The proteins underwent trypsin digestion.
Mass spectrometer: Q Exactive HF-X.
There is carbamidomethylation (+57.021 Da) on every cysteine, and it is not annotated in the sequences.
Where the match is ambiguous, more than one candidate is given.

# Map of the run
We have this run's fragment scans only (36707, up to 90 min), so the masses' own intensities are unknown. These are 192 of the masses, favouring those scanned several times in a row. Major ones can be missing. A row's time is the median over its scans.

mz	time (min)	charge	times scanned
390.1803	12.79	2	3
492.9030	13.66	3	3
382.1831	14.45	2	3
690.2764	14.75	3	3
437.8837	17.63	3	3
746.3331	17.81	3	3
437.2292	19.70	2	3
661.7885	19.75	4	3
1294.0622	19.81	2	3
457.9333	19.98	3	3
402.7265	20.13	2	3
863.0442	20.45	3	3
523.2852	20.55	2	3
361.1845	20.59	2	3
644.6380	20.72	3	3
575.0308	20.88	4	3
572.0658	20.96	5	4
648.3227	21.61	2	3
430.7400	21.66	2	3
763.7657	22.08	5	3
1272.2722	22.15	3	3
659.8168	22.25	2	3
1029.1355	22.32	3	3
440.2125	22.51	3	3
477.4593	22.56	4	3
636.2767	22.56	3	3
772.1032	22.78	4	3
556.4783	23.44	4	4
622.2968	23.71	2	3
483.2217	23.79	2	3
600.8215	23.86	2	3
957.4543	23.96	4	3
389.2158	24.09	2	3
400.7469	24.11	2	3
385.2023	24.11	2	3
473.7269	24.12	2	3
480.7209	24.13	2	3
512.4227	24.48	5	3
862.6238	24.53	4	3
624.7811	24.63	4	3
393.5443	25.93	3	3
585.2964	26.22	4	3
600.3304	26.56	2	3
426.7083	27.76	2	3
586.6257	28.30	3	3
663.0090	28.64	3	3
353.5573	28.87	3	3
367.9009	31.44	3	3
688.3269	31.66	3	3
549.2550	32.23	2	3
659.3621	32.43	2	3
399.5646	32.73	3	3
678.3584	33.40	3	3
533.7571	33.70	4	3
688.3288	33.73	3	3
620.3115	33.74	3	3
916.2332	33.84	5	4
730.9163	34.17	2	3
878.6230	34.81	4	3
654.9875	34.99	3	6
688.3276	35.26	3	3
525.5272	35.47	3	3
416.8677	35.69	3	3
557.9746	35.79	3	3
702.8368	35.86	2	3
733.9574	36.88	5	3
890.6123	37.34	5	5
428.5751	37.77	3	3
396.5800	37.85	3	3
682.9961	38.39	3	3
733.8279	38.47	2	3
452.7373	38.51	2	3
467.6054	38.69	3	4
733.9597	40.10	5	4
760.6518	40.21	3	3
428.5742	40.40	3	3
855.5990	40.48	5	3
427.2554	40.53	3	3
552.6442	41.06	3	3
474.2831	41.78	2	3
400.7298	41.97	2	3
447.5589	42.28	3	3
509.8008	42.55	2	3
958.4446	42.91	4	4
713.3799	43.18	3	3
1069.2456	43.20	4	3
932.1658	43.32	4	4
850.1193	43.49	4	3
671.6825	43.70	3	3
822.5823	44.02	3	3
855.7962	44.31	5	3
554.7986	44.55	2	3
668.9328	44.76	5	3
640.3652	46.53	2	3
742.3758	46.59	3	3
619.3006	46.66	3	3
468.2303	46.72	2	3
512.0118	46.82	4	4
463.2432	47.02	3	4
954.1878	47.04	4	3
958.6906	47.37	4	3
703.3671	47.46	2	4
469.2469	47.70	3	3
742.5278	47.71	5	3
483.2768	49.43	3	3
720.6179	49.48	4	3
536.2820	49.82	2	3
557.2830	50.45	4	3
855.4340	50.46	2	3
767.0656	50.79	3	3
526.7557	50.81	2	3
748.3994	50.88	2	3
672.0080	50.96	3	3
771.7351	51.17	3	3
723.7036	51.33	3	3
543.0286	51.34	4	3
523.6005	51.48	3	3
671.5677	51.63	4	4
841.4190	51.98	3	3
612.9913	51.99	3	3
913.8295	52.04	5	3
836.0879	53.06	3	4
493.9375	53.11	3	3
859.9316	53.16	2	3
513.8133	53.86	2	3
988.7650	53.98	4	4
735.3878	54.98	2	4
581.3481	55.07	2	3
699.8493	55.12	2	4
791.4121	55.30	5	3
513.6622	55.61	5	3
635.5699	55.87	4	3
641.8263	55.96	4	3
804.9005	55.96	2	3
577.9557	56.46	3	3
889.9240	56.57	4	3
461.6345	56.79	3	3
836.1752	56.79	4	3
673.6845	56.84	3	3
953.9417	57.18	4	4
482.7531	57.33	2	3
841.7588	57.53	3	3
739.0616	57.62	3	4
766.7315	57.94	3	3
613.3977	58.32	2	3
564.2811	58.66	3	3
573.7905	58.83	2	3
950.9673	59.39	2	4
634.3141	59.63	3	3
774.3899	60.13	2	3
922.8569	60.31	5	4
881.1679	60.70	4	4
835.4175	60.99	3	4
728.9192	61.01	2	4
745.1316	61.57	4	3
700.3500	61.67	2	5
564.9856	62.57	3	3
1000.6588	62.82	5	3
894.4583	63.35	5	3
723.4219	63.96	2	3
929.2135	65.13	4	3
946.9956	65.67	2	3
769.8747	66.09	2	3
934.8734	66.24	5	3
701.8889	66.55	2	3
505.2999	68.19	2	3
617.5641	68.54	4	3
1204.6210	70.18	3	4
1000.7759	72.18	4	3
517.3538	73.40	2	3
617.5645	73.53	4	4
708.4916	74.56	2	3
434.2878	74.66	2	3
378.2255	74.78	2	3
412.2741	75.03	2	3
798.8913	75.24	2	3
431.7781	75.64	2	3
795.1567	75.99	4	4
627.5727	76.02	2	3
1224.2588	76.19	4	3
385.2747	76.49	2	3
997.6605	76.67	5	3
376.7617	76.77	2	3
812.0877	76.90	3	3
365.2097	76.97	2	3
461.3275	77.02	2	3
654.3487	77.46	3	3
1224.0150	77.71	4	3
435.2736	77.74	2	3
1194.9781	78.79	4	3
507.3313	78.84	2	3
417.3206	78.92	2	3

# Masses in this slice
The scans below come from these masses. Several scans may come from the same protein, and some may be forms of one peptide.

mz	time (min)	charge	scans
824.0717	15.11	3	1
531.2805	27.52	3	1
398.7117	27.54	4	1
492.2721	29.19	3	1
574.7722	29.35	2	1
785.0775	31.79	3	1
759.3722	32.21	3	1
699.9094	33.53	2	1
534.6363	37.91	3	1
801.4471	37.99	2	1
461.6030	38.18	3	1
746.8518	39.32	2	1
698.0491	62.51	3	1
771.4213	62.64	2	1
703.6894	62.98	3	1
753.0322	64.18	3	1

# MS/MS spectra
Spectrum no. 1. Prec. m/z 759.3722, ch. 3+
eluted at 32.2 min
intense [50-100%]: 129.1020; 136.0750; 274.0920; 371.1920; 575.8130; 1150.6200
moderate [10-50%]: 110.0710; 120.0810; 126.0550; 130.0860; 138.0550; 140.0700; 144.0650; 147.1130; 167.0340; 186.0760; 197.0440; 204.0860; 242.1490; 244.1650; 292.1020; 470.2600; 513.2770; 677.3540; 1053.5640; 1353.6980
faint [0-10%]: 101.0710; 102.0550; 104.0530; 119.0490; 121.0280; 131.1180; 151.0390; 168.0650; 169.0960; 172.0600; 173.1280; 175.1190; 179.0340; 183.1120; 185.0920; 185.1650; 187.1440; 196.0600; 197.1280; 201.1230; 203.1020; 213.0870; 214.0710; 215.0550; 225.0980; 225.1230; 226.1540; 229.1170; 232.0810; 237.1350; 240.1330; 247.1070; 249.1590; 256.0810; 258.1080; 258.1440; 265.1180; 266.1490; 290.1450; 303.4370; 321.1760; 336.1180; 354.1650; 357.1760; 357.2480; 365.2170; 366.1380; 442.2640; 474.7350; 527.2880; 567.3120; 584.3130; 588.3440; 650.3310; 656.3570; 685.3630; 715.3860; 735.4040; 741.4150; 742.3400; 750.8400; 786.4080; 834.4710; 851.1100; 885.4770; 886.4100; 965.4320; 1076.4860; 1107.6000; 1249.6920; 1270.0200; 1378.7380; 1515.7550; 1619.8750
Fragment ions: 175.1190 is y1 +R, 513.2770 is y5, 584.3130 is y6 +A, 685.3630 is y7 +T, 786.4080 is y8 +T, 885.4770 is y9 +V, 1053.5640 is y11 +PA, 527.2880 is y11^2, 1150.6200 is y12 +P, 575.8130 is y12^2, 1249.6920 is y13 +V, 1378.7380 is y14 +E, 242.1490 is b2 +IQ, 371.1920 is b3 +E, 470.2600 is b4 +V, 567.3120 is b5 +P, 735.4040 is b7 +PA, 834.4710 is b8 +V, 1107.6000 is b11 +TTA, 225.1230 is b2-NH3, 354.1650 is b3-NH3, 442.2640 is a4, 138.0550 is oxonium HexNAc fragment, 144.0650 is oxonium HexNAc fragment, 168.0650 is oxonium HexNAc-2H2O, 186.0760 is oxonium HexNAc-H2O, 204.0860 is oxonium HexNAc, 274.0920 is oxonium NeuAc-H2O, 292.1020 is oxonium NeuAc, 366.1380 is oxonium HexHexNAc, 1619.8750 is Y0, 169.0960 is internal PA, 173.1280 is internal VT-CO, 183.1120 is internal VT-H2O, 185.0920 is internal TT-H2O, 197.1280 is internal VP, 201.1230 is internal VT, 203.1020 is internal TT, 229.1170 is internal EV, 258.1080 is internal QE, 266.1490 is internal PPA, 357.1760 is internal QEV, 365.2170 is internal VPPA, 101.0710 is immonium Q, 102.0550 is immonium E
Putative IDs:
* IQEVPPAVTTAPPGSR with O-linked sugar of composition HexNAc1Hex1NeuAc1 (+656.228 Da); the site is not settled: 0.90

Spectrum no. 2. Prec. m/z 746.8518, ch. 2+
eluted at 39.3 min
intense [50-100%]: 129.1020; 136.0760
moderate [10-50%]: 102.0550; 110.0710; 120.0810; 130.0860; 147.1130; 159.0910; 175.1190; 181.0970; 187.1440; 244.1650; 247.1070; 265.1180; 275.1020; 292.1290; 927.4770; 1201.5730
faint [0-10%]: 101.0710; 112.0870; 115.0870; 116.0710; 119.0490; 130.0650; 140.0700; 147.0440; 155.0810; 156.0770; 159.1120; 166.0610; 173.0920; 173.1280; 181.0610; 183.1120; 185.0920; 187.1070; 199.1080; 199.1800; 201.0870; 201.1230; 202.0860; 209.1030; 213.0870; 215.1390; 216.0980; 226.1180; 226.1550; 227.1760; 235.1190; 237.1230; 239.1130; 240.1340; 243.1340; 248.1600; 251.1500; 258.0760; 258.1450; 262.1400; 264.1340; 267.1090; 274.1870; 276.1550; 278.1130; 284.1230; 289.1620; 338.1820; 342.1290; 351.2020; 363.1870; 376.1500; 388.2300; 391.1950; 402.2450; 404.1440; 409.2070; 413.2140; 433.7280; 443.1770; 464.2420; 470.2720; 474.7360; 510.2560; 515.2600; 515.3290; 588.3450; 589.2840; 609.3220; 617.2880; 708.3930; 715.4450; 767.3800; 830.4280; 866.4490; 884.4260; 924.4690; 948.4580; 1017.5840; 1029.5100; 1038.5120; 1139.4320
Fragment ions: 147.1130 is y1 +K, 248.1600 is y2 +T, 363.1870 is y3 +D, 510.2560 is y4 +F, 609.3220 is y5 +V, 708.3930 is y6 +V, 924.4690 is y8 +TD, 1038.5120 is y9 +N, 1201.5730 is y10 +Y, 292.1290 is b2 +YQ, 129.1020 is y1-H2O, 130.0860 is y1-NH3, 275.1020 is b2-NH3, 264.1340 is a2, 101.0710 is immonium Q, 120.0810 is immonium F, 136.0760 is immonium Y
Putative IDs:
* YQYNTDVVFDTK: 0.99

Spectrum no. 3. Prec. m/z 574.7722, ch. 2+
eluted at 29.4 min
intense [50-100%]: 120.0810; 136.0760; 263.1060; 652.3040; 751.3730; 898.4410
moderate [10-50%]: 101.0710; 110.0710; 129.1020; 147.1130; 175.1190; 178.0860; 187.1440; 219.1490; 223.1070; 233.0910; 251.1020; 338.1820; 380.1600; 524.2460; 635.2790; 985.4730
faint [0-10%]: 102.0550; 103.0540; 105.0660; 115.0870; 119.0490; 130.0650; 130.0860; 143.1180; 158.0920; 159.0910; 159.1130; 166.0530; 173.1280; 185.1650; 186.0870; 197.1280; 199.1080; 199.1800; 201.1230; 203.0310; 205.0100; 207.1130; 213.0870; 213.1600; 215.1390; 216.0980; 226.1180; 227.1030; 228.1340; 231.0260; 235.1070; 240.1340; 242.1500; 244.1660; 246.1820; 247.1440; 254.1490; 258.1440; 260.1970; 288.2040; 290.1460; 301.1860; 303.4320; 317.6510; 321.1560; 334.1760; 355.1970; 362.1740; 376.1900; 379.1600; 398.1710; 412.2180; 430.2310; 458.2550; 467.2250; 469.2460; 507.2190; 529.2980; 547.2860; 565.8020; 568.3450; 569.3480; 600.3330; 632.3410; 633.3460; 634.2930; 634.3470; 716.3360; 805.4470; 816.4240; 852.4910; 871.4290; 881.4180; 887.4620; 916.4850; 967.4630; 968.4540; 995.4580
Fragment ions: 175.1190 is y1 +R, 338.1820 is y2 +Y, 467.2250 is y3 +E, 524.2460 is y4 +G, 652.3040 is y5 +Q, 751.3730 is y6 +V, 376.1900 is y6^2, 898.4410 is y7 +F, 985.4730 is y8 +S, 251.1020 is b2 +YS, 398.1710 is b3 +F, 158.0920 is y1-NH3, 321.1560 is y2-NH3, 507.2190 is y4-NH3, 634.2930 is y5-H2O, 635.2790 is y5-NH3, 317.6510 is y5-H2O^2, 881.4180 is y7-NH3, 967.4630 is y8-H2O, 968.4540 is y8-NH3, 233.0910 is b2-H2O, 380.1600 is b3-H2O, 223.1070 is a2, 186.0870 is internal QG, 207.1130 is internal SF-CO, 219.1490 is internal FV-CO, 228.1340 is internal VQ, 235.1070 is internal SF, 247.1440 is internal FV, 334.1760 is internal SFV, 101.0710 is immonium Q, 102.0550 is immonium E, 120.0810 is immonium F, 136.0760 is immonium Y
Putative IDs:
* YSFVQGEYR: 0.99

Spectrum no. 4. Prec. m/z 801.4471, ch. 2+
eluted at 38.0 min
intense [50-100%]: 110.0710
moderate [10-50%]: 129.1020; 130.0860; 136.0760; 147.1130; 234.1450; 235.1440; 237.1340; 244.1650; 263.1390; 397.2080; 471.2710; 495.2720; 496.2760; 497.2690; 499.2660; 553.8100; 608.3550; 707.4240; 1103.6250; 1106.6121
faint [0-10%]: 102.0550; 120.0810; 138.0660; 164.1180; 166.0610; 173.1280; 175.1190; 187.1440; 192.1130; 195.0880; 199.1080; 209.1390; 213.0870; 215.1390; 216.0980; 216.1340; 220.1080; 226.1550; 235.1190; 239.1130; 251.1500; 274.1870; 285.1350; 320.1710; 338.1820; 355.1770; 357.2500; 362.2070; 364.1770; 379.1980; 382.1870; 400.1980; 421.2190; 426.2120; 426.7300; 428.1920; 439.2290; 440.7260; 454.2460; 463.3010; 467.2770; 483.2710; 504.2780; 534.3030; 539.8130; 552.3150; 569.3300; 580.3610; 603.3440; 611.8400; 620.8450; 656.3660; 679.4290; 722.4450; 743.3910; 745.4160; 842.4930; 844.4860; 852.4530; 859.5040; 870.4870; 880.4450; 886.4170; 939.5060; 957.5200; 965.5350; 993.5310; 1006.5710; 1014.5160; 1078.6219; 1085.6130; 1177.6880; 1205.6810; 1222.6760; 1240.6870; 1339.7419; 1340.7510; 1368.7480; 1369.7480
Fragment ions: 147.1130 is y1 +K, 234.1450 is y2 +S, 397.2080 is y3 +Y, 496.2760 is y4 +V, 722.4450 is y6 +LL, 859.5040 is y7 +H, 1006.5710 is y8 +F, 1103.6250 is y9 +P, 552.3150 is y9^2, 1240.6870 is y10 +H, 620.8450 is y10^2, 1339.7419 is y11 +V, 263.1390 is b2 +VY, 362.2070 is b3 +V, 499.2660 is b4 +H, 743.3910 is b6 +PF, 880.4450 is b7 +H, 440.7260 is b7^2, 993.5310 is b8 +L, 497.2690 is b8^2, 1106.6121 is b9 +L, 553.8100 is b9^2, 1205.6810 is b10 +V, 603.3440 is b10^2, 1368.7480 is b11 +Y, 129.1020 is y1-H2O, 130.0860 is y1-NH3, 216.1340 is y2-H2O, 379.1980 is y3-H2O, 495.2720 is y8-NH3^2, 1085.6130 is y9-H2O, 1222.6760 is y10-H2O, 611.8400 is y10-H2O^2, 235.1440 is a2, 471.2710 is a4, 852.4530 is a7, 965.5350 is a8, 1078.6219 is a9, 1177.6880 is a10, 1340.7510 is a11, 209.1390 is internal VH-CO, 235.1190 is internal HP, 237.1340 is internal VH, 251.1500 is internal HL, 285.1350 is internal FH, 382.1870 is internal HPF, 400.1980 is internal YVH, 463.3010 is internal HLLV, 608.3550 is internal PFHLL, 707.4240 is internal PFHLLV, 110.0710 is immonium H, 120.0810 is immonium F, 136.0760 is immonium Y, 1369.7480 is b11 iso1
Putative IDs:
* VYVHPFHLLVYSK: 0.99

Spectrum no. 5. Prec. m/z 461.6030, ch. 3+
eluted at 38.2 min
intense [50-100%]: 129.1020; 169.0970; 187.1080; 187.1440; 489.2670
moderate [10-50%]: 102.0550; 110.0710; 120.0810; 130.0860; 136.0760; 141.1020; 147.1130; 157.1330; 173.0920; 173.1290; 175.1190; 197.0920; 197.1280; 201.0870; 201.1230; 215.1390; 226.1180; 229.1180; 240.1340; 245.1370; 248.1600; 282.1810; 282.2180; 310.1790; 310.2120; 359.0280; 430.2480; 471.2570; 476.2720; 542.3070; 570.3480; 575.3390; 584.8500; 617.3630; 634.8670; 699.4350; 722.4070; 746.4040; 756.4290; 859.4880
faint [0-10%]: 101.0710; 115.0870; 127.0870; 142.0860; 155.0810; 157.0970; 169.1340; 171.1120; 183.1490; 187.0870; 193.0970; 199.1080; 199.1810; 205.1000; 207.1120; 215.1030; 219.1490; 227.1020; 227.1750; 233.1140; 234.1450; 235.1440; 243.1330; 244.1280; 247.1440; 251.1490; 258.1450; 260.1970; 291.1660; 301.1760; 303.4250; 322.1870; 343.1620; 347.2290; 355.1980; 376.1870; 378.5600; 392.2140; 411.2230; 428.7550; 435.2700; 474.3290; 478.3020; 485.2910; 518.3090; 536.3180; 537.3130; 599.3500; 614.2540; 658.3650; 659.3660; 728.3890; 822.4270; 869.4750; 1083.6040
Fragment ions: 147.1130 is y1 +K, 234.1450 is y2 +S, 291.1660 is y3 +G, 392.2140 is y4 +T, 489.2670 is y5 +P, 245.1370 is y5^2, 617.3630 is y6 +K, 746.4040 is y7 +E, 859.4880 is y8 +I, 430.2480 is y8^2, 537.3130 is y10^2 +TI, 197.0920 is b2 +D(-h2o)V, 310.1790 is b3 +L, 411.2230 is b4 +T, 129.1020 is y1-H2O, 130.0860 is y1-NH3, 471.2570 is y5-H2O, 599.3500 is y6-H2O, 728.3890 is y7-H2O, 584.8500 is y11-H2O^2, 169.0970 is a2, 282.1810 is a3, 343.1620 is internal PTGS, 355.1980 is internal EKP, 102.0550 is immonium E
Putative IDs:
* D(-h2o)VLTIIEKPTGSK: 0.65
* DVLT(-h2o)IIEKPTGSK: 0.10
* something else: 0.25
The doubt is over which residue is modified.

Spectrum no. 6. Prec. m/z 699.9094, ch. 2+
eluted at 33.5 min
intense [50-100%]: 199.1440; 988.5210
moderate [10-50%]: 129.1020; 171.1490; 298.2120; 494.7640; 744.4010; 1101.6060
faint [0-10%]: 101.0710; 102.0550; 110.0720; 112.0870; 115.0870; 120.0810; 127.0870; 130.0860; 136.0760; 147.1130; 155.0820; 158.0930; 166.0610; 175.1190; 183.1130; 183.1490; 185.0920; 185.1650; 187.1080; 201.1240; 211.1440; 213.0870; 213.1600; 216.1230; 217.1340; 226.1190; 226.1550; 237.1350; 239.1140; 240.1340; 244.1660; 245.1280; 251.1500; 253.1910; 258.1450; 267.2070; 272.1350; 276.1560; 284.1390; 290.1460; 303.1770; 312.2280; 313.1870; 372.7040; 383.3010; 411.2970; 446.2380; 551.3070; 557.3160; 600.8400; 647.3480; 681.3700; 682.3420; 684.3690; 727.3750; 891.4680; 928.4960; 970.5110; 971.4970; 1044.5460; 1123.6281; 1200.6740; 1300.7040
Fragment ions: 175.1190 is y1 +R, 303.1770 is y2 +Q, 647.3480 is y5 +SKE, 744.4010 is y6 +P, 372.7040 is y6^2, 891.4680 is y7 +F, 446.2380 is y7^2, 988.5210 is y8 +P, 494.7640 is y8^2, 1101.6060 is y9 +L, 551.3070 is y9^2, 1200.6740 is y10 +V, 600.8400 is y10^2, 199.1440 is b2 +VV, 298.2120 is b3 +V, 411.2970 is b4 +L, 158.0930 is y1-NH3, 727.3750 is y6-NH3, 970.5110 is y8-H2O, 971.4970 is y8-NH3, 171.1490 is a2, 383.3010 is a4, 183.1490 is internal LP-CO, 185.0920 is internal PS, 185.1650 is internal VL-CO, 211.1440 is internal LP, 213.1600 is internal VL, 217.1340 is internal PF-CO, 240.1340 is internal KE-H2O, 245.1280 is internal PF, 258.1450 is internal KE, 312.2280 is internal VVL, 313.1870 is internal PSK, 101.0710 is immonium Q, 102.0550 is immonium E, 112.0870 is immonium R-NH3, 120.0810 is immonium F
Putative IDs:
* VVVLPFPSKEQR: 0.99

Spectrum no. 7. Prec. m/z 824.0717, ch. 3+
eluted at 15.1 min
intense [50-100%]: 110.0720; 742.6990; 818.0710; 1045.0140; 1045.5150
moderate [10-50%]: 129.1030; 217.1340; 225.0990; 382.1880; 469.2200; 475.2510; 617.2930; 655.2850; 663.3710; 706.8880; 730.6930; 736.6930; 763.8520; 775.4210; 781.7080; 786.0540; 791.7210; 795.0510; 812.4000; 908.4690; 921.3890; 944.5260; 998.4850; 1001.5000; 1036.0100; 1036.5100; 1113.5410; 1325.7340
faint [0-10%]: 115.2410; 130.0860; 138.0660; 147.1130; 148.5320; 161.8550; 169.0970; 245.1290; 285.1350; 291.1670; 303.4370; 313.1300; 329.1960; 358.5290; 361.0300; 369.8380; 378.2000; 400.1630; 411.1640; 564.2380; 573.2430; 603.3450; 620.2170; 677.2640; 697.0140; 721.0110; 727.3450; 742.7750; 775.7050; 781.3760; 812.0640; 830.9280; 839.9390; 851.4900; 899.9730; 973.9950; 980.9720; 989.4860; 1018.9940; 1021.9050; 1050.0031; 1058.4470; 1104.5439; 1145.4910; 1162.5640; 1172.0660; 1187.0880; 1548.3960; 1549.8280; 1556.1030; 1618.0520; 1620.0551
Fragment ions: 147.1130 is y1 +K, 291.1670 is y3 +GS, 378.2000 is y4 +S, 475.2510 is y5 +P, 603.3450 is y6 +K, 944.5260 is y9 +PPF, 1325.7340 is y13, 663.3710 is y13^2, 706.8880 is y14^2 +S, 1549.8280 is y15 +H, 775.4210 is y15^2, 839.9390 is y16^2 +E, 908.4690 is y17^2 +H, 1001.5000 is y19^2 +GE, 1045.0140 is y20^2 +S, 697.0140 is y20^3, 1113.5410 is y21^2 +H, 742.6990 is y21^3, 1187.0880 is y22^2 +F, 791.7210 is y22^3, 245.1290 is b2 +PF, 382.1880 is b3 +H, 469.2200 is b4 +S, 655.2850 is b6 +GE, 921.3890 is b8 +HE, 1058.4470 is b9 +H, 573.2430 is b10^2 +S, 763.8520 is b14^2, 998.4850 is b18^2, 1162.5640 is b22^2, 129.1030 is y1-H2O, 130.0860 is y1-NH3, 830.9280 is y16-H2O^2, 1036.0100 is y20-H2O^2, 1036.5100 is y20-NH3^2, 1104.5439 is y21-H2O^2, 564.2380 is b10-H2O^2, 989.4860 is b18-H2O^2, 217.1340 is a2, 818.0710 is parent-H2O^3, 169.0970 is internal PA, 225.0990 is internal HS, 285.1350 is internal FH, 411.1640 is internal HSGE, 110.0720 is immonium H, 1045.5150 is y20^2 iso1
Putative IDs:
* PFHSGEHEHSPAGRPPFKPSGSK: 0.99

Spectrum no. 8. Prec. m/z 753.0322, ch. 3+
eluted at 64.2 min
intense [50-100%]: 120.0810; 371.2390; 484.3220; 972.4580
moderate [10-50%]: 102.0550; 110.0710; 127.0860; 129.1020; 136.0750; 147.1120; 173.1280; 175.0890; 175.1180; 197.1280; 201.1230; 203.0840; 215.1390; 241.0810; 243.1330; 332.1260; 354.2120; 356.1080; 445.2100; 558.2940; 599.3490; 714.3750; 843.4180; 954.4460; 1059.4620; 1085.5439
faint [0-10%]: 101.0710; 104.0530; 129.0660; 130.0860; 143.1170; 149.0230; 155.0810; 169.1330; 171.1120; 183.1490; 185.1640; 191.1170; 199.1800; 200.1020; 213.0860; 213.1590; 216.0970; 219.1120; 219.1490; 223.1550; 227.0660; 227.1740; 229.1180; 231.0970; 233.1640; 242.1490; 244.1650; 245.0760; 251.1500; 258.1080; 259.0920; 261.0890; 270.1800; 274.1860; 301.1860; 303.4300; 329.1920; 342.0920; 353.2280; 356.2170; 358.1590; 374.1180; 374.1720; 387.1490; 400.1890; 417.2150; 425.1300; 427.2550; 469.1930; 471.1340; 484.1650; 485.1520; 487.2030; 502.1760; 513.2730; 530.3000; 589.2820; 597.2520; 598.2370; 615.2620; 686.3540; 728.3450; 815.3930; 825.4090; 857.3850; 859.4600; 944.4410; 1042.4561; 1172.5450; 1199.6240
Fragment ions: 175.1180 is y1 +R, 274.1860 is y2 +V, 371.2390 is y3 +P, 484.3220 is y4 +I, 599.3490 is y5 +D, 714.3750 is y6 +D, 843.4180 is y7 +E, 972.4580 is y8 +E, 1085.5439 is y9 +I, 203.0840 is b2 +AM, 332.1260 is b3 +E, 445.2100 is b4 +L, 558.2940 is b5 +L, 686.3540 is b6 +Q, 815.3930 is b7 +E, 944.4410 is b8 +E, 1059.4620 is b9 +D, 1172.5450 is b10 +L, 353.2280 is y3-H2O, 354.2120 is y3-NH3, 825.4090 is y7-H2O, 954.4460 is y8-H2O, 175.0890 is a2, 417.2150 is a4, 530.3000 is a5, 169.1330 is internal PV-CO, 197.1280 is internal PV, 199.1800 is internal LL-CO, 201.1230 is internal DL-CO, 215.1390 is internal EL-CO, 227.0660 is internal ED-H2O, 227.1740 is internal LL, 229.1180 is internal DL, 231.0970 is internal EE-CO, 241.0810 is internal EE-H2O, 242.1490 is internal LQ, 243.1330 is internal EL, 245.0760 is internal ED, 258.1080 is internal QE, 259.0920 is internal EE, 261.0890 is internal ME, 356.1080 is internal EED-H2O, 356.2170 is internal ELL, 358.1590 is internal EDL, 374.1180 is internal EED, 374.1720 is internal MEL, 387.1490 is internal QEE, 487.2030 is internal EEDL, 502.1760 is internal QEED, 101.0710 is immonium Q, 102.0550 is immonium E, 104.0530 is immonium M
Putative IDs:
* AMELLQEEDLIEEDDIPVR: 0.99

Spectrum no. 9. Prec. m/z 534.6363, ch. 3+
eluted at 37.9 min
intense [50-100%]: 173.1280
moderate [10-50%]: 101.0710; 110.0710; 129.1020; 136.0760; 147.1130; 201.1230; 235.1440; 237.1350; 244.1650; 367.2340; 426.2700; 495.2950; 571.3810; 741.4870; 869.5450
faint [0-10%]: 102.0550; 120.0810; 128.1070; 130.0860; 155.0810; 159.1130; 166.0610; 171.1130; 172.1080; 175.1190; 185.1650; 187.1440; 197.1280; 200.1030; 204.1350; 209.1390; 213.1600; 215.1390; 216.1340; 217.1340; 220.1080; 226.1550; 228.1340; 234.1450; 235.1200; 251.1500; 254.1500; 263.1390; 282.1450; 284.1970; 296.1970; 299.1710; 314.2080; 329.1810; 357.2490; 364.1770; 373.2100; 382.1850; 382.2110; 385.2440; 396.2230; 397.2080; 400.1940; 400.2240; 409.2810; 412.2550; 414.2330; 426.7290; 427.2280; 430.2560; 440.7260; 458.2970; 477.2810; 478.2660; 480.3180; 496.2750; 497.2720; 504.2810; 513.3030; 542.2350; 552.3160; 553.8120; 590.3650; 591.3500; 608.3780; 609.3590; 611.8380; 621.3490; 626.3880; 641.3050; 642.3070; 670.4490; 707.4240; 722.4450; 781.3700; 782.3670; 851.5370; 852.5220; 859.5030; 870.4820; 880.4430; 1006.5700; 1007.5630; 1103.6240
The same neutral mass as scan 4, in a different charge state and at about the same time. Shared peaks include scan 4's y2, y3, y4, y6, y7, y8, y9 and y9^2.
Fragment ions: 147.1130 is y1 +K, 234.1450 is y2 +S, 397.2080 is y3 +Y, 496.2750 is y4 +V, 609.3590 is y5 +L, 722.4450 is y6 +L, 859.5030 is y7 +H, 430.2560 is y7^2, 1006.5700 is y8 +F, 1103.6240 is y9 +P, 552.3160 is y9^2, 414.2330 is y10^3 +H, 263.1390 is b2 +VY, 880.4430 is b7, 440.7260 is b7^2, 497.2720 is b8^2 +L, 553.8120 is b9^2 +L, 129.1020 is y1-H2O, 130.0860 is y1-NH3, 216.1340 is y2-H2O, 478.2660 is y4-H2O, 591.3500 is y5-H2O, 611.8380 is y10-H2O^2, 235.1440 is a2, 382.1850 is internal HPF, 707.4240 is internal PFHLLV, 110.0710 is immonium H, 120.0810 is immonium F, 136.0760 is immonium Y
Putative IDs:
* VYVHPFHLLVYSK: 0.90
Probably mixed in: TVQAVLTIPK (2+), giving 201.1230 is b2, 244.1650 is y2, 329.1810 is b3, 357.2490 is y3, 458.2970 is y4, 571.3810 is y5, 670.4490 is y6, 741.4870 is y7, 869.5450 is y8

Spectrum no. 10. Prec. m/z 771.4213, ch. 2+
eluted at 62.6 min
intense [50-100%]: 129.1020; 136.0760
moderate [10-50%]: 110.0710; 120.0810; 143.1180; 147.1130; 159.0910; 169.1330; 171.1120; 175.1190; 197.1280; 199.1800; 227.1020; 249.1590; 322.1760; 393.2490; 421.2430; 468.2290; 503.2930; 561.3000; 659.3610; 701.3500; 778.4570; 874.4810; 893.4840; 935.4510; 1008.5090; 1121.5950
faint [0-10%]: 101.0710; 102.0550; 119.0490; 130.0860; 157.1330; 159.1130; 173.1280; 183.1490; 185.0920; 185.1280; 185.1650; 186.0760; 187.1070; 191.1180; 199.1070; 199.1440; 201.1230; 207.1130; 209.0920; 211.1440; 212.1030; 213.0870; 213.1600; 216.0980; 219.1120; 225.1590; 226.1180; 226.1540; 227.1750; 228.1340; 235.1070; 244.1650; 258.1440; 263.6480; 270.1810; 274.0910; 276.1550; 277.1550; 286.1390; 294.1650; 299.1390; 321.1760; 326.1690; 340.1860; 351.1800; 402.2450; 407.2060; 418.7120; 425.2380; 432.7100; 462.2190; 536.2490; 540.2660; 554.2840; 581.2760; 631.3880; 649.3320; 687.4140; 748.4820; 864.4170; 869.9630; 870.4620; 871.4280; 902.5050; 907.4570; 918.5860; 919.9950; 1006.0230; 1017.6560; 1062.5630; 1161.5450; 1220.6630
Fragment ions: 175.1190 is y1 +R, 402.2450 is y3 +QV, 503.2930 is y4 +T, 631.3880 is y5 +K, 778.4570 is y6 +F, 893.4840 is y7 +D, 1008.5090 is y8 +D, 1121.5950 is y9 +L, 561.3000 is y9^2, 1220.6630 is y10 +V, 659.3610 is y11^2 +P, 322.1760 is b3 +(pyro)-QLP, 421.2430 is b4 +V, 207.1130 is b2-H2O, 197.1280 is a2, 393.2490 is a4, 425.2380 is internal PVLD, 540.2660 is internal PVLDD, 101.0710 is immonium Q, 120.0810 is immonium F
Putative IDs:
* (pyro)-QLPVLDDFKTQVR: 0.99

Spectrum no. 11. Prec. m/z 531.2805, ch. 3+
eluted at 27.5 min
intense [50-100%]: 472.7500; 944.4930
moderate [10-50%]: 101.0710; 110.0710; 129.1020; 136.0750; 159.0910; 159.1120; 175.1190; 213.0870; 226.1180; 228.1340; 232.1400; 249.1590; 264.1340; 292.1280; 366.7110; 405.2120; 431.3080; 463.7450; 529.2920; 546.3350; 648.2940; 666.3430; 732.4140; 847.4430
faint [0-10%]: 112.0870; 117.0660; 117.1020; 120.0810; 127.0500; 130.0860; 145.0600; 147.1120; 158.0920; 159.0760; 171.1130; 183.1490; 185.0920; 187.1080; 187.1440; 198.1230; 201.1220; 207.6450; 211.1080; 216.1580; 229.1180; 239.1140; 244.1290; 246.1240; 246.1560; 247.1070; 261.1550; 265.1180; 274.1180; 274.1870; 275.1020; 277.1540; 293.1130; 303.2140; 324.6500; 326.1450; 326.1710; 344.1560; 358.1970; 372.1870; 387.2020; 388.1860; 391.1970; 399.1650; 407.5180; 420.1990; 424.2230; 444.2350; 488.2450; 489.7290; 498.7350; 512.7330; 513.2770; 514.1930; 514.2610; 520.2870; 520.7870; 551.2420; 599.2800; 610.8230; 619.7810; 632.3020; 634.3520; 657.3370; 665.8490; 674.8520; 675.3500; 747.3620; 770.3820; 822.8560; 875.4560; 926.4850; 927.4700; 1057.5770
Fragment ions: 175.1190 is y1 +R, 303.2140 is y2 +K, 431.3080 is y3 +K, 216.1580 is y3^2, 546.3350 is y4 +D, 732.4140 is y5 +W, 366.7110 is y5^2, 847.4430 is y6 +D, 424.2230 is y6^2, 944.4930 is y7 +P, 472.7500 is y7^2, 1057.5770 is y8 +L, 529.2920 is y8^2, 610.8230 is y9^2 +Y, 674.8520 is y10^2 +Q, 145.0600 is b2 +GS, 244.1290 is b3 +V, 372.1870 is b4 +Q, 158.0920 is y1-NH3, 207.6450 is y3-NH3^2, 358.1970 is y5-NH3^2, 926.4850 is y7-H2O, 927.4700 is y7-NH3, 463.7450 is y7-H2O^2, 520.2870 is y8-H2O^2, 665.8490 is y10-H2O^2, 666.3430 is y10-NH3^2, 127.0500 is b2-H2O, 226.1180 is b3-H2O, 117.0660 is a2, 159.1120 is internal SV-CO, 185.0920 is internal PD-CO, 187.1080 is internal SV, 213.0870 is internal PD, 228.1340 is internal VQ, 249.1590 is internal YL-CO, 264.1340 is internal QY-CO, 277.1540 is internal YL, 292.1280 is internal QY, 326.1710 is internal LPD, 391.1970 is internal VQY, 399.1650 is internal PDW, 405.2120 is internal QYL, 514.1930 is internal PDWD, 770.3820 is internal PDWDKK, 101.0710 is immonium Q, 112.0870 is immonium R-NH3, 136.0750 is immonium Y, 159.0910 is immonium W, 520.7870 is y8-H2O^2 iso1, 675.3500 is y10^2 iso1
Putative IDs:
* GSVQYLPDWDKKR: 0.99

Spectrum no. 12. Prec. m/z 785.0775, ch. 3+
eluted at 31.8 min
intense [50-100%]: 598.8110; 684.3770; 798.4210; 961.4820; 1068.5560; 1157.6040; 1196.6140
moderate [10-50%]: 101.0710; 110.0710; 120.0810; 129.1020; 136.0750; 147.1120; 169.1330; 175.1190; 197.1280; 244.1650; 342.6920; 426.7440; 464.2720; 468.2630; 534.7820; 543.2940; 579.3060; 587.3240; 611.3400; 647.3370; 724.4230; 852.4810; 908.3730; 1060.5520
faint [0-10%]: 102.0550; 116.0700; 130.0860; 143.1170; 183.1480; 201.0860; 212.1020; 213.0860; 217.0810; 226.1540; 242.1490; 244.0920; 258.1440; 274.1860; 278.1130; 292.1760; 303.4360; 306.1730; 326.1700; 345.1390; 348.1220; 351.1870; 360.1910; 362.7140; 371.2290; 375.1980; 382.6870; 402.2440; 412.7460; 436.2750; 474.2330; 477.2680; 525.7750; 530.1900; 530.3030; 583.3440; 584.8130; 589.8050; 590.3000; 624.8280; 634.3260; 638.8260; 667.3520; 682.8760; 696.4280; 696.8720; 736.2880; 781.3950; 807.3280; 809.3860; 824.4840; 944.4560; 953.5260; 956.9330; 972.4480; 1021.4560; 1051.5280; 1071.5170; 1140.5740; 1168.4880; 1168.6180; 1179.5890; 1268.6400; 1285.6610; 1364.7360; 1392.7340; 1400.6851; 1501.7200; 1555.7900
Fragment ions: 175.1190 is y1 +R, 274.1860 is y2 +V, 402.2440 is y3 +Q, 530.3030 is y4 +Q, 587.3240 is y5 +G, 684.3770 is y6 +P, 342.6920 is y6^2, 798.4210 is y7 +N, 961.4820 is y8 +Y, 1060.5520 is y9 +V, 1157.6040 is y10 +P, 579.3060 is y10^2, 1285.6610 is y11 +Q, 1400.6851 is y12 +D, 351.1870 is b3 +RGH, 464.2720 is b4 +L, 611.3400 is b5 +F, 306.1730 is b5^2, 724.4230 is b6 +L, 362.7140 is b6^2, 852.4810 is b7 +Q, 426.7440 is b7^2, 953.5260 is b8 +T, 477.2680 is b8^2, 1068.5560 is b9 +D, 534.7820 is b9^2, 1196.6140 is b10 +Q, 598.8110 is b10^2, 647.3370 is b11^2 +P, 1392.7340 is b12 +V, 696.8720 is b12^2, 1555.7900 is b13 +Y, 667.3520 is y6-NH3, 781.3950 is y7-NH3, 944.4560 is y8-NH3, 1140.5740 is y10-NH3, 1268.6400 is y11-NH3, 468.2630 is b8-H2O^2, 1051.5280 is b9-NH3, 525.7750 is b9-H2O^2, 1179.5890 is b10-NH3, 589.8050 is b10-H2O^2, 590.3000 is b10-NH3^2, 638.8260 is b11-NH3^2, 436.2750 is a4, 583.3440 is a5, 696.4280 is a6, 824.4840 is a7, 1168.6180 is a10, 1364.7360 is a12, 169.1330 is internal PV-CO, 197.1280 is internal PV, 212.1020 is internal NP, 217.0810 is internal TD, 242.1490 is internal LQ, 244.0920 is internal DQ, 278.1130 is internal YN, 345.1390 is internal QTD, 360.1910 is internal PVY, 474.2330 is internal PVYN, 101.0710 is immonium Q, 110.0710 is immonium H, 120.0810 is immonium F, 136.0750 is immonium Y
Putative IDs:
* RGHLFLQTDQPVYNPGQQVR: 0.99

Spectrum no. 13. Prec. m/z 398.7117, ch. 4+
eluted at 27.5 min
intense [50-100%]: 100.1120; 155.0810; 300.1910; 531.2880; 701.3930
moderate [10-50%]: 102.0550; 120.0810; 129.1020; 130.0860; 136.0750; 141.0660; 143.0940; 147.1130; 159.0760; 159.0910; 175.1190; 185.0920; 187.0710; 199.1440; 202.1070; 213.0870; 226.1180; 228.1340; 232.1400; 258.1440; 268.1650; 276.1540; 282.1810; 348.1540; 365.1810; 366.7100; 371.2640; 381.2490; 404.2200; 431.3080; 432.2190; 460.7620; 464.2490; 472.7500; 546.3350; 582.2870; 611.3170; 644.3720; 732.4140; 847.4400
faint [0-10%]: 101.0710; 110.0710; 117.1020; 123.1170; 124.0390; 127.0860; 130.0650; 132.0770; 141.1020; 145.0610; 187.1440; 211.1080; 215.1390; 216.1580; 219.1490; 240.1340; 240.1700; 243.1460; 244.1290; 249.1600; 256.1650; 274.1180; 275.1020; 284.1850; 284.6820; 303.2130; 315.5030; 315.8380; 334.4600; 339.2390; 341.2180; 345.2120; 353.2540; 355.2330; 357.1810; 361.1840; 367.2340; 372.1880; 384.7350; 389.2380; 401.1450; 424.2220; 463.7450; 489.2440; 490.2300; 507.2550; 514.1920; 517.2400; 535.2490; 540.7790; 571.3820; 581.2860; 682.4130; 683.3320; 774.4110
The same neutral mass as scan 11, in a different charge state and at about the same time. Recurring here: scan 11's y3, y3^2, y4, y5, y5^2, y6, y6^2 and y7^2.
Fragment ions: 175.1190 is y1 +R, 303.2130 is y2 +K, 431.3080 is y3 +K, 216.1580 is y3^2, 546.3350 is y4 +D, 732.4140 is y5 +W, 366.7100 is y5^2, 847.4400 is y6 +D, 424.2220 is y6^2, 472.7500 is y7^2 +P, 315.5030 is y7^3, 145.0610 is b2 +GS, 244.1290 is b3 +V, 372.1880 is b4 +Q, 535.2490 is b5 +Y, 463.7450 is y7-H2O^2, 226.1180 is b3-H2O, 517.2400 is b5-H2O, 507.2550 is a5, 514.1920 is internal PDWD, 101.0710 is immonium Q, 136.0750 is immonium Y, 159.0910 is immonium W, 315.8380 is y7^3 iso1
Putative IDs:
* GSVQYLPDWDKKR: 0.99

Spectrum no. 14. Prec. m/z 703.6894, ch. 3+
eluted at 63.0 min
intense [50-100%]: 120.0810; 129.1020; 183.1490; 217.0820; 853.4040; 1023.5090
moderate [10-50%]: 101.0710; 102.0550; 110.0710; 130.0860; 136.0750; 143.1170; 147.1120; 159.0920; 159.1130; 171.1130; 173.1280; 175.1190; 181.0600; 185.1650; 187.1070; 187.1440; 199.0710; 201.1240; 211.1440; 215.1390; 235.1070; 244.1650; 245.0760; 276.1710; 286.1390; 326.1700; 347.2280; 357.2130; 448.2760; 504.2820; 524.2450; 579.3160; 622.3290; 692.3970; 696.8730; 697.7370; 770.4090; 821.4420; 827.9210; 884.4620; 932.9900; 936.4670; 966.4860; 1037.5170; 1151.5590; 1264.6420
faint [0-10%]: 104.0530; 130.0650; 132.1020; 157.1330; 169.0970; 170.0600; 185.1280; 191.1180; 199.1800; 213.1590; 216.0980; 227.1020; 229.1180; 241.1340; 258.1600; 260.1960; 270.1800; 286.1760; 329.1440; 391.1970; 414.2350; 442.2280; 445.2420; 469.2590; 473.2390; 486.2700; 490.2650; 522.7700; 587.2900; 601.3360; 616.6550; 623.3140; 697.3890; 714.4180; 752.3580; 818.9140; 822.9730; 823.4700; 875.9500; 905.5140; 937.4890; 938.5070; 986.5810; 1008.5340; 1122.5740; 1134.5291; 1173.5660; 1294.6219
Fragment ions: 147.1120 is y1 +K, 260.1960 is y2 +L, 347.2280 is y3 +S, 448.2760 is y4 +T, 579.3160 is y5 +M, 692.3970 is y6 +I, 821.4420 is y7 +E, 936.4670 is y8 +D, 1037.5170 is y9 +T, 1151.5590 is y10 +N, 1264.6420 is y11 +I, 696.8730 is y12^2 +K, 770.4090 is y13^2 +F, 827.9210 is y14^2 +D, 884.4620 is y15^2 +I, 932.9900 is y16^2 +P, 622.3290 is y16^3, 245.0760 is b2 +DE, 1173.5660 is b10, 587.2900 is b10^2, 129.1020 is y1-H2O, 130.0860 is y1-NH3, 1134.5291 is y10-NH3, 818.9140 is y14-H2O^2, 875.9500 is y15-NH3^2, 217.0820 is a2, 326.1700 is internal PID, 391.1970 is internal DFK, 473.2390 is internal PIDF, 504.2820 is internal IDFK, 601.3360 is internal PIDFK, 714.4180 is internal PIDFKI, 102.0550 is immonium E, 104.0530 is immonium M, 120.0810 is immonium F
Putative IDs:
* DEPIDFKINTDEIMTSLK: 0.99

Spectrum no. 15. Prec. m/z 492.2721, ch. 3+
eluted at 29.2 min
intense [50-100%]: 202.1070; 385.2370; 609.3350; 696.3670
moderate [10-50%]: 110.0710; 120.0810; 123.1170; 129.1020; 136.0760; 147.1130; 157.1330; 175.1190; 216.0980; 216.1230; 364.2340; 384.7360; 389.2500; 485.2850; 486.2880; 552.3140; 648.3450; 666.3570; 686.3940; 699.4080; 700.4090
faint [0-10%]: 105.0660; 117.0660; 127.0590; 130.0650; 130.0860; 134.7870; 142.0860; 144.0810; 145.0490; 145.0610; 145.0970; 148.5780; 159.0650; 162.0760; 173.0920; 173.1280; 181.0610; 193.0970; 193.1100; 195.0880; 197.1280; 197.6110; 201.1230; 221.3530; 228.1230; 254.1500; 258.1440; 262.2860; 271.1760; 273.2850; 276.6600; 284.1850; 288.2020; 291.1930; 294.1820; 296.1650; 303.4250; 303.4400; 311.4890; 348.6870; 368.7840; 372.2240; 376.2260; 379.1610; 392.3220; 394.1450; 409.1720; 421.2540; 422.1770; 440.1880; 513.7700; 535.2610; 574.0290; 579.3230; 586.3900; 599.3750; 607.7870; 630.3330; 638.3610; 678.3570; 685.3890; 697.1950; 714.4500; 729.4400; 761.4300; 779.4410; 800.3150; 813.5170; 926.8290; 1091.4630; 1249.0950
Fragment ions: 175.1190 is y1 +R, 288.2020 is y2 +L, 389.2500 is y3 +T, 552.3140 is y4 +Y, 276.6600 is y4^2, 609.3350 is y5 +G, 696.3670 is y6 +S, 348.6870 is y6^2, 364.2340 is b3 +ILH, 421.2540 is b4 +G, 579.3230 is b6 +TG, 666.3570 is b7 +S, 779.4410 is b8 +I, 271.1760 is y2-NH3, 372.2240 is y3-NH3, 296.1650 is y5-H2O^2, 678.3570 is y6-H2O, 648.3450 is b7-H2O, 761.4300 is b8-H2O, 638.3610 is a7, 216.0980 is internal GTG, 258.1440 is internal GSI, 409.1720 is internal SGYT, 110.0710 is immonium H, 136.0760 is immonium Y
Putative IDs:
* ILHGTGSISGYTLR: 0.99

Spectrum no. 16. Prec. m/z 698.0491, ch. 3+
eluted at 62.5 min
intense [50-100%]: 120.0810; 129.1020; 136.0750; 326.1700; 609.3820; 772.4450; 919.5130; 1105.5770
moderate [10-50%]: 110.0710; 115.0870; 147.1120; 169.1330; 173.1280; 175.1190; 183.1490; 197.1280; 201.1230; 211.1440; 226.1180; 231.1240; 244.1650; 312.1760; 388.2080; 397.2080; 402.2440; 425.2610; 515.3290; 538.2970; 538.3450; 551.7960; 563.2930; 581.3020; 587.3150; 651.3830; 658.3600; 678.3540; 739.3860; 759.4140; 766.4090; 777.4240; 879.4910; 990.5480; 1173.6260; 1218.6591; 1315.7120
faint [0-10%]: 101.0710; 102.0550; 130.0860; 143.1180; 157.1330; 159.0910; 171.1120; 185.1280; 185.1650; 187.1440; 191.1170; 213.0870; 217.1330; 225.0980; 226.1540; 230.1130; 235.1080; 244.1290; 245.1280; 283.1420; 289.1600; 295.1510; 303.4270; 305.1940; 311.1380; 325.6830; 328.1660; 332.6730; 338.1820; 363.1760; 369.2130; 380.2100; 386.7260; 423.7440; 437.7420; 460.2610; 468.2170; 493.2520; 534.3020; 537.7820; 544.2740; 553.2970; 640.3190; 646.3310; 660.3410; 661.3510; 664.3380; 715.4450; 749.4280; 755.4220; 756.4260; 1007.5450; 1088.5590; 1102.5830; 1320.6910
Fragment ions: 175.1190 is y1 +R, 312.1760 is y2 +H, 425.2610 is y3 +I, 538.3450 is y4 +L, 609.3820 is y5 +A, 305.1940 is y5^2, 772.4450 is y6 +Y, 386.7260 is y6^2, 919.5130 is y7 +F, 460.2610 is y7^2, 990.5480 is y8 +A, 1105.5770 is y9 +D, 553.2970 is y9^2, 1218.6591 is y10 +L, 1315.7120 is y11 +P, 658.3600 is y11^2, 756.4260 is y13^2 +PV, 244.1290 is b2 +DK, 468.2170 is b4 +HS, 581.3020 is b5 +I, 678.3540 is b6 +P, 777.4240 is b7 +V, 437.7420 is b8^2 +P, 1102.5830 is b10 +LD, 551.7960 is b10^2, 1173.6260 is b11 +A, 587.3150 is b11^2, 1320.6910 is b12 +F, 295.1510 is y2-NH3, 755.4220 is y6-NH3, 1088.5590 is y9-NH3, 226.1180 is b2-H2O, 363.1760 is b3-H2O, 563.2930 is b5-H2O, 660.3410 is b6-H2O, 759.4140 is b7-H2O, 380.2100 is b7-H2O^2, 749.4280 is a7, 157.1330 is internal AL-CO, 169.1330 is internal PV-CO, 173.1280 is internal SI-CO, 183.1490 is internal IP-CO, 185.1280 is internal AL, 197.1280 is internal PV, 201.1230 is internal SI, 211.1440 is internal IP, 225.0980 is internal HS, 235.1080 is internal YA, 283.1420 is internal FY-CO, 311.1380 is internal FY, 326.1700 is internal PLD, 338.1820 is internal HSI, 397.2080 is internal PLDA, 544.2740 is internal PLDAF, 110.0710 is immonium H, 120.0810 is immonium F, 136.0750 is immonium Y
Putative IDs:
* DKHSIPVPLDAFYALIHR: 0.98

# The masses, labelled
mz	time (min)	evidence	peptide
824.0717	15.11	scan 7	PFHSGEHEHSPAGRPPFKPSGSK
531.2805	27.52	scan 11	GSVQYLPDWDKKR
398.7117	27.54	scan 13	GSVQYLPDWDKKR
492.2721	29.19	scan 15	ILHGTGSISGYTLR
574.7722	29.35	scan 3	YSFVQGEYR
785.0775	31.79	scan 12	RGHLFLQTDQPVYNPGQQVR
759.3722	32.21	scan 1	IQEVPPAVTTAPPGSR plus O-linked sugar of composition HexNAc1Hex1NeuAc1 (+656.228 Da), site not determined
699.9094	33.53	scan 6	VVVLPFPSKEQR
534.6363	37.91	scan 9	VYVHPFHLLVYSK
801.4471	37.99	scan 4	VYVHPFHLLVYSK
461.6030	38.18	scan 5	D(-h2o)VLTIIEKPTGSK (uncertain)
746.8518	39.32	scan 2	YQYNTDVVFDTK
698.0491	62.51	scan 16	DKHSIPVPLDAFYALIHR
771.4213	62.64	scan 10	(pyro)-QLPVLDDFKTQVR
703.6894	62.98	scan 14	DEPIDFKINTDEIMTSLK
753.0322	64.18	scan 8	AMELLQEEDLIEEDDIPVR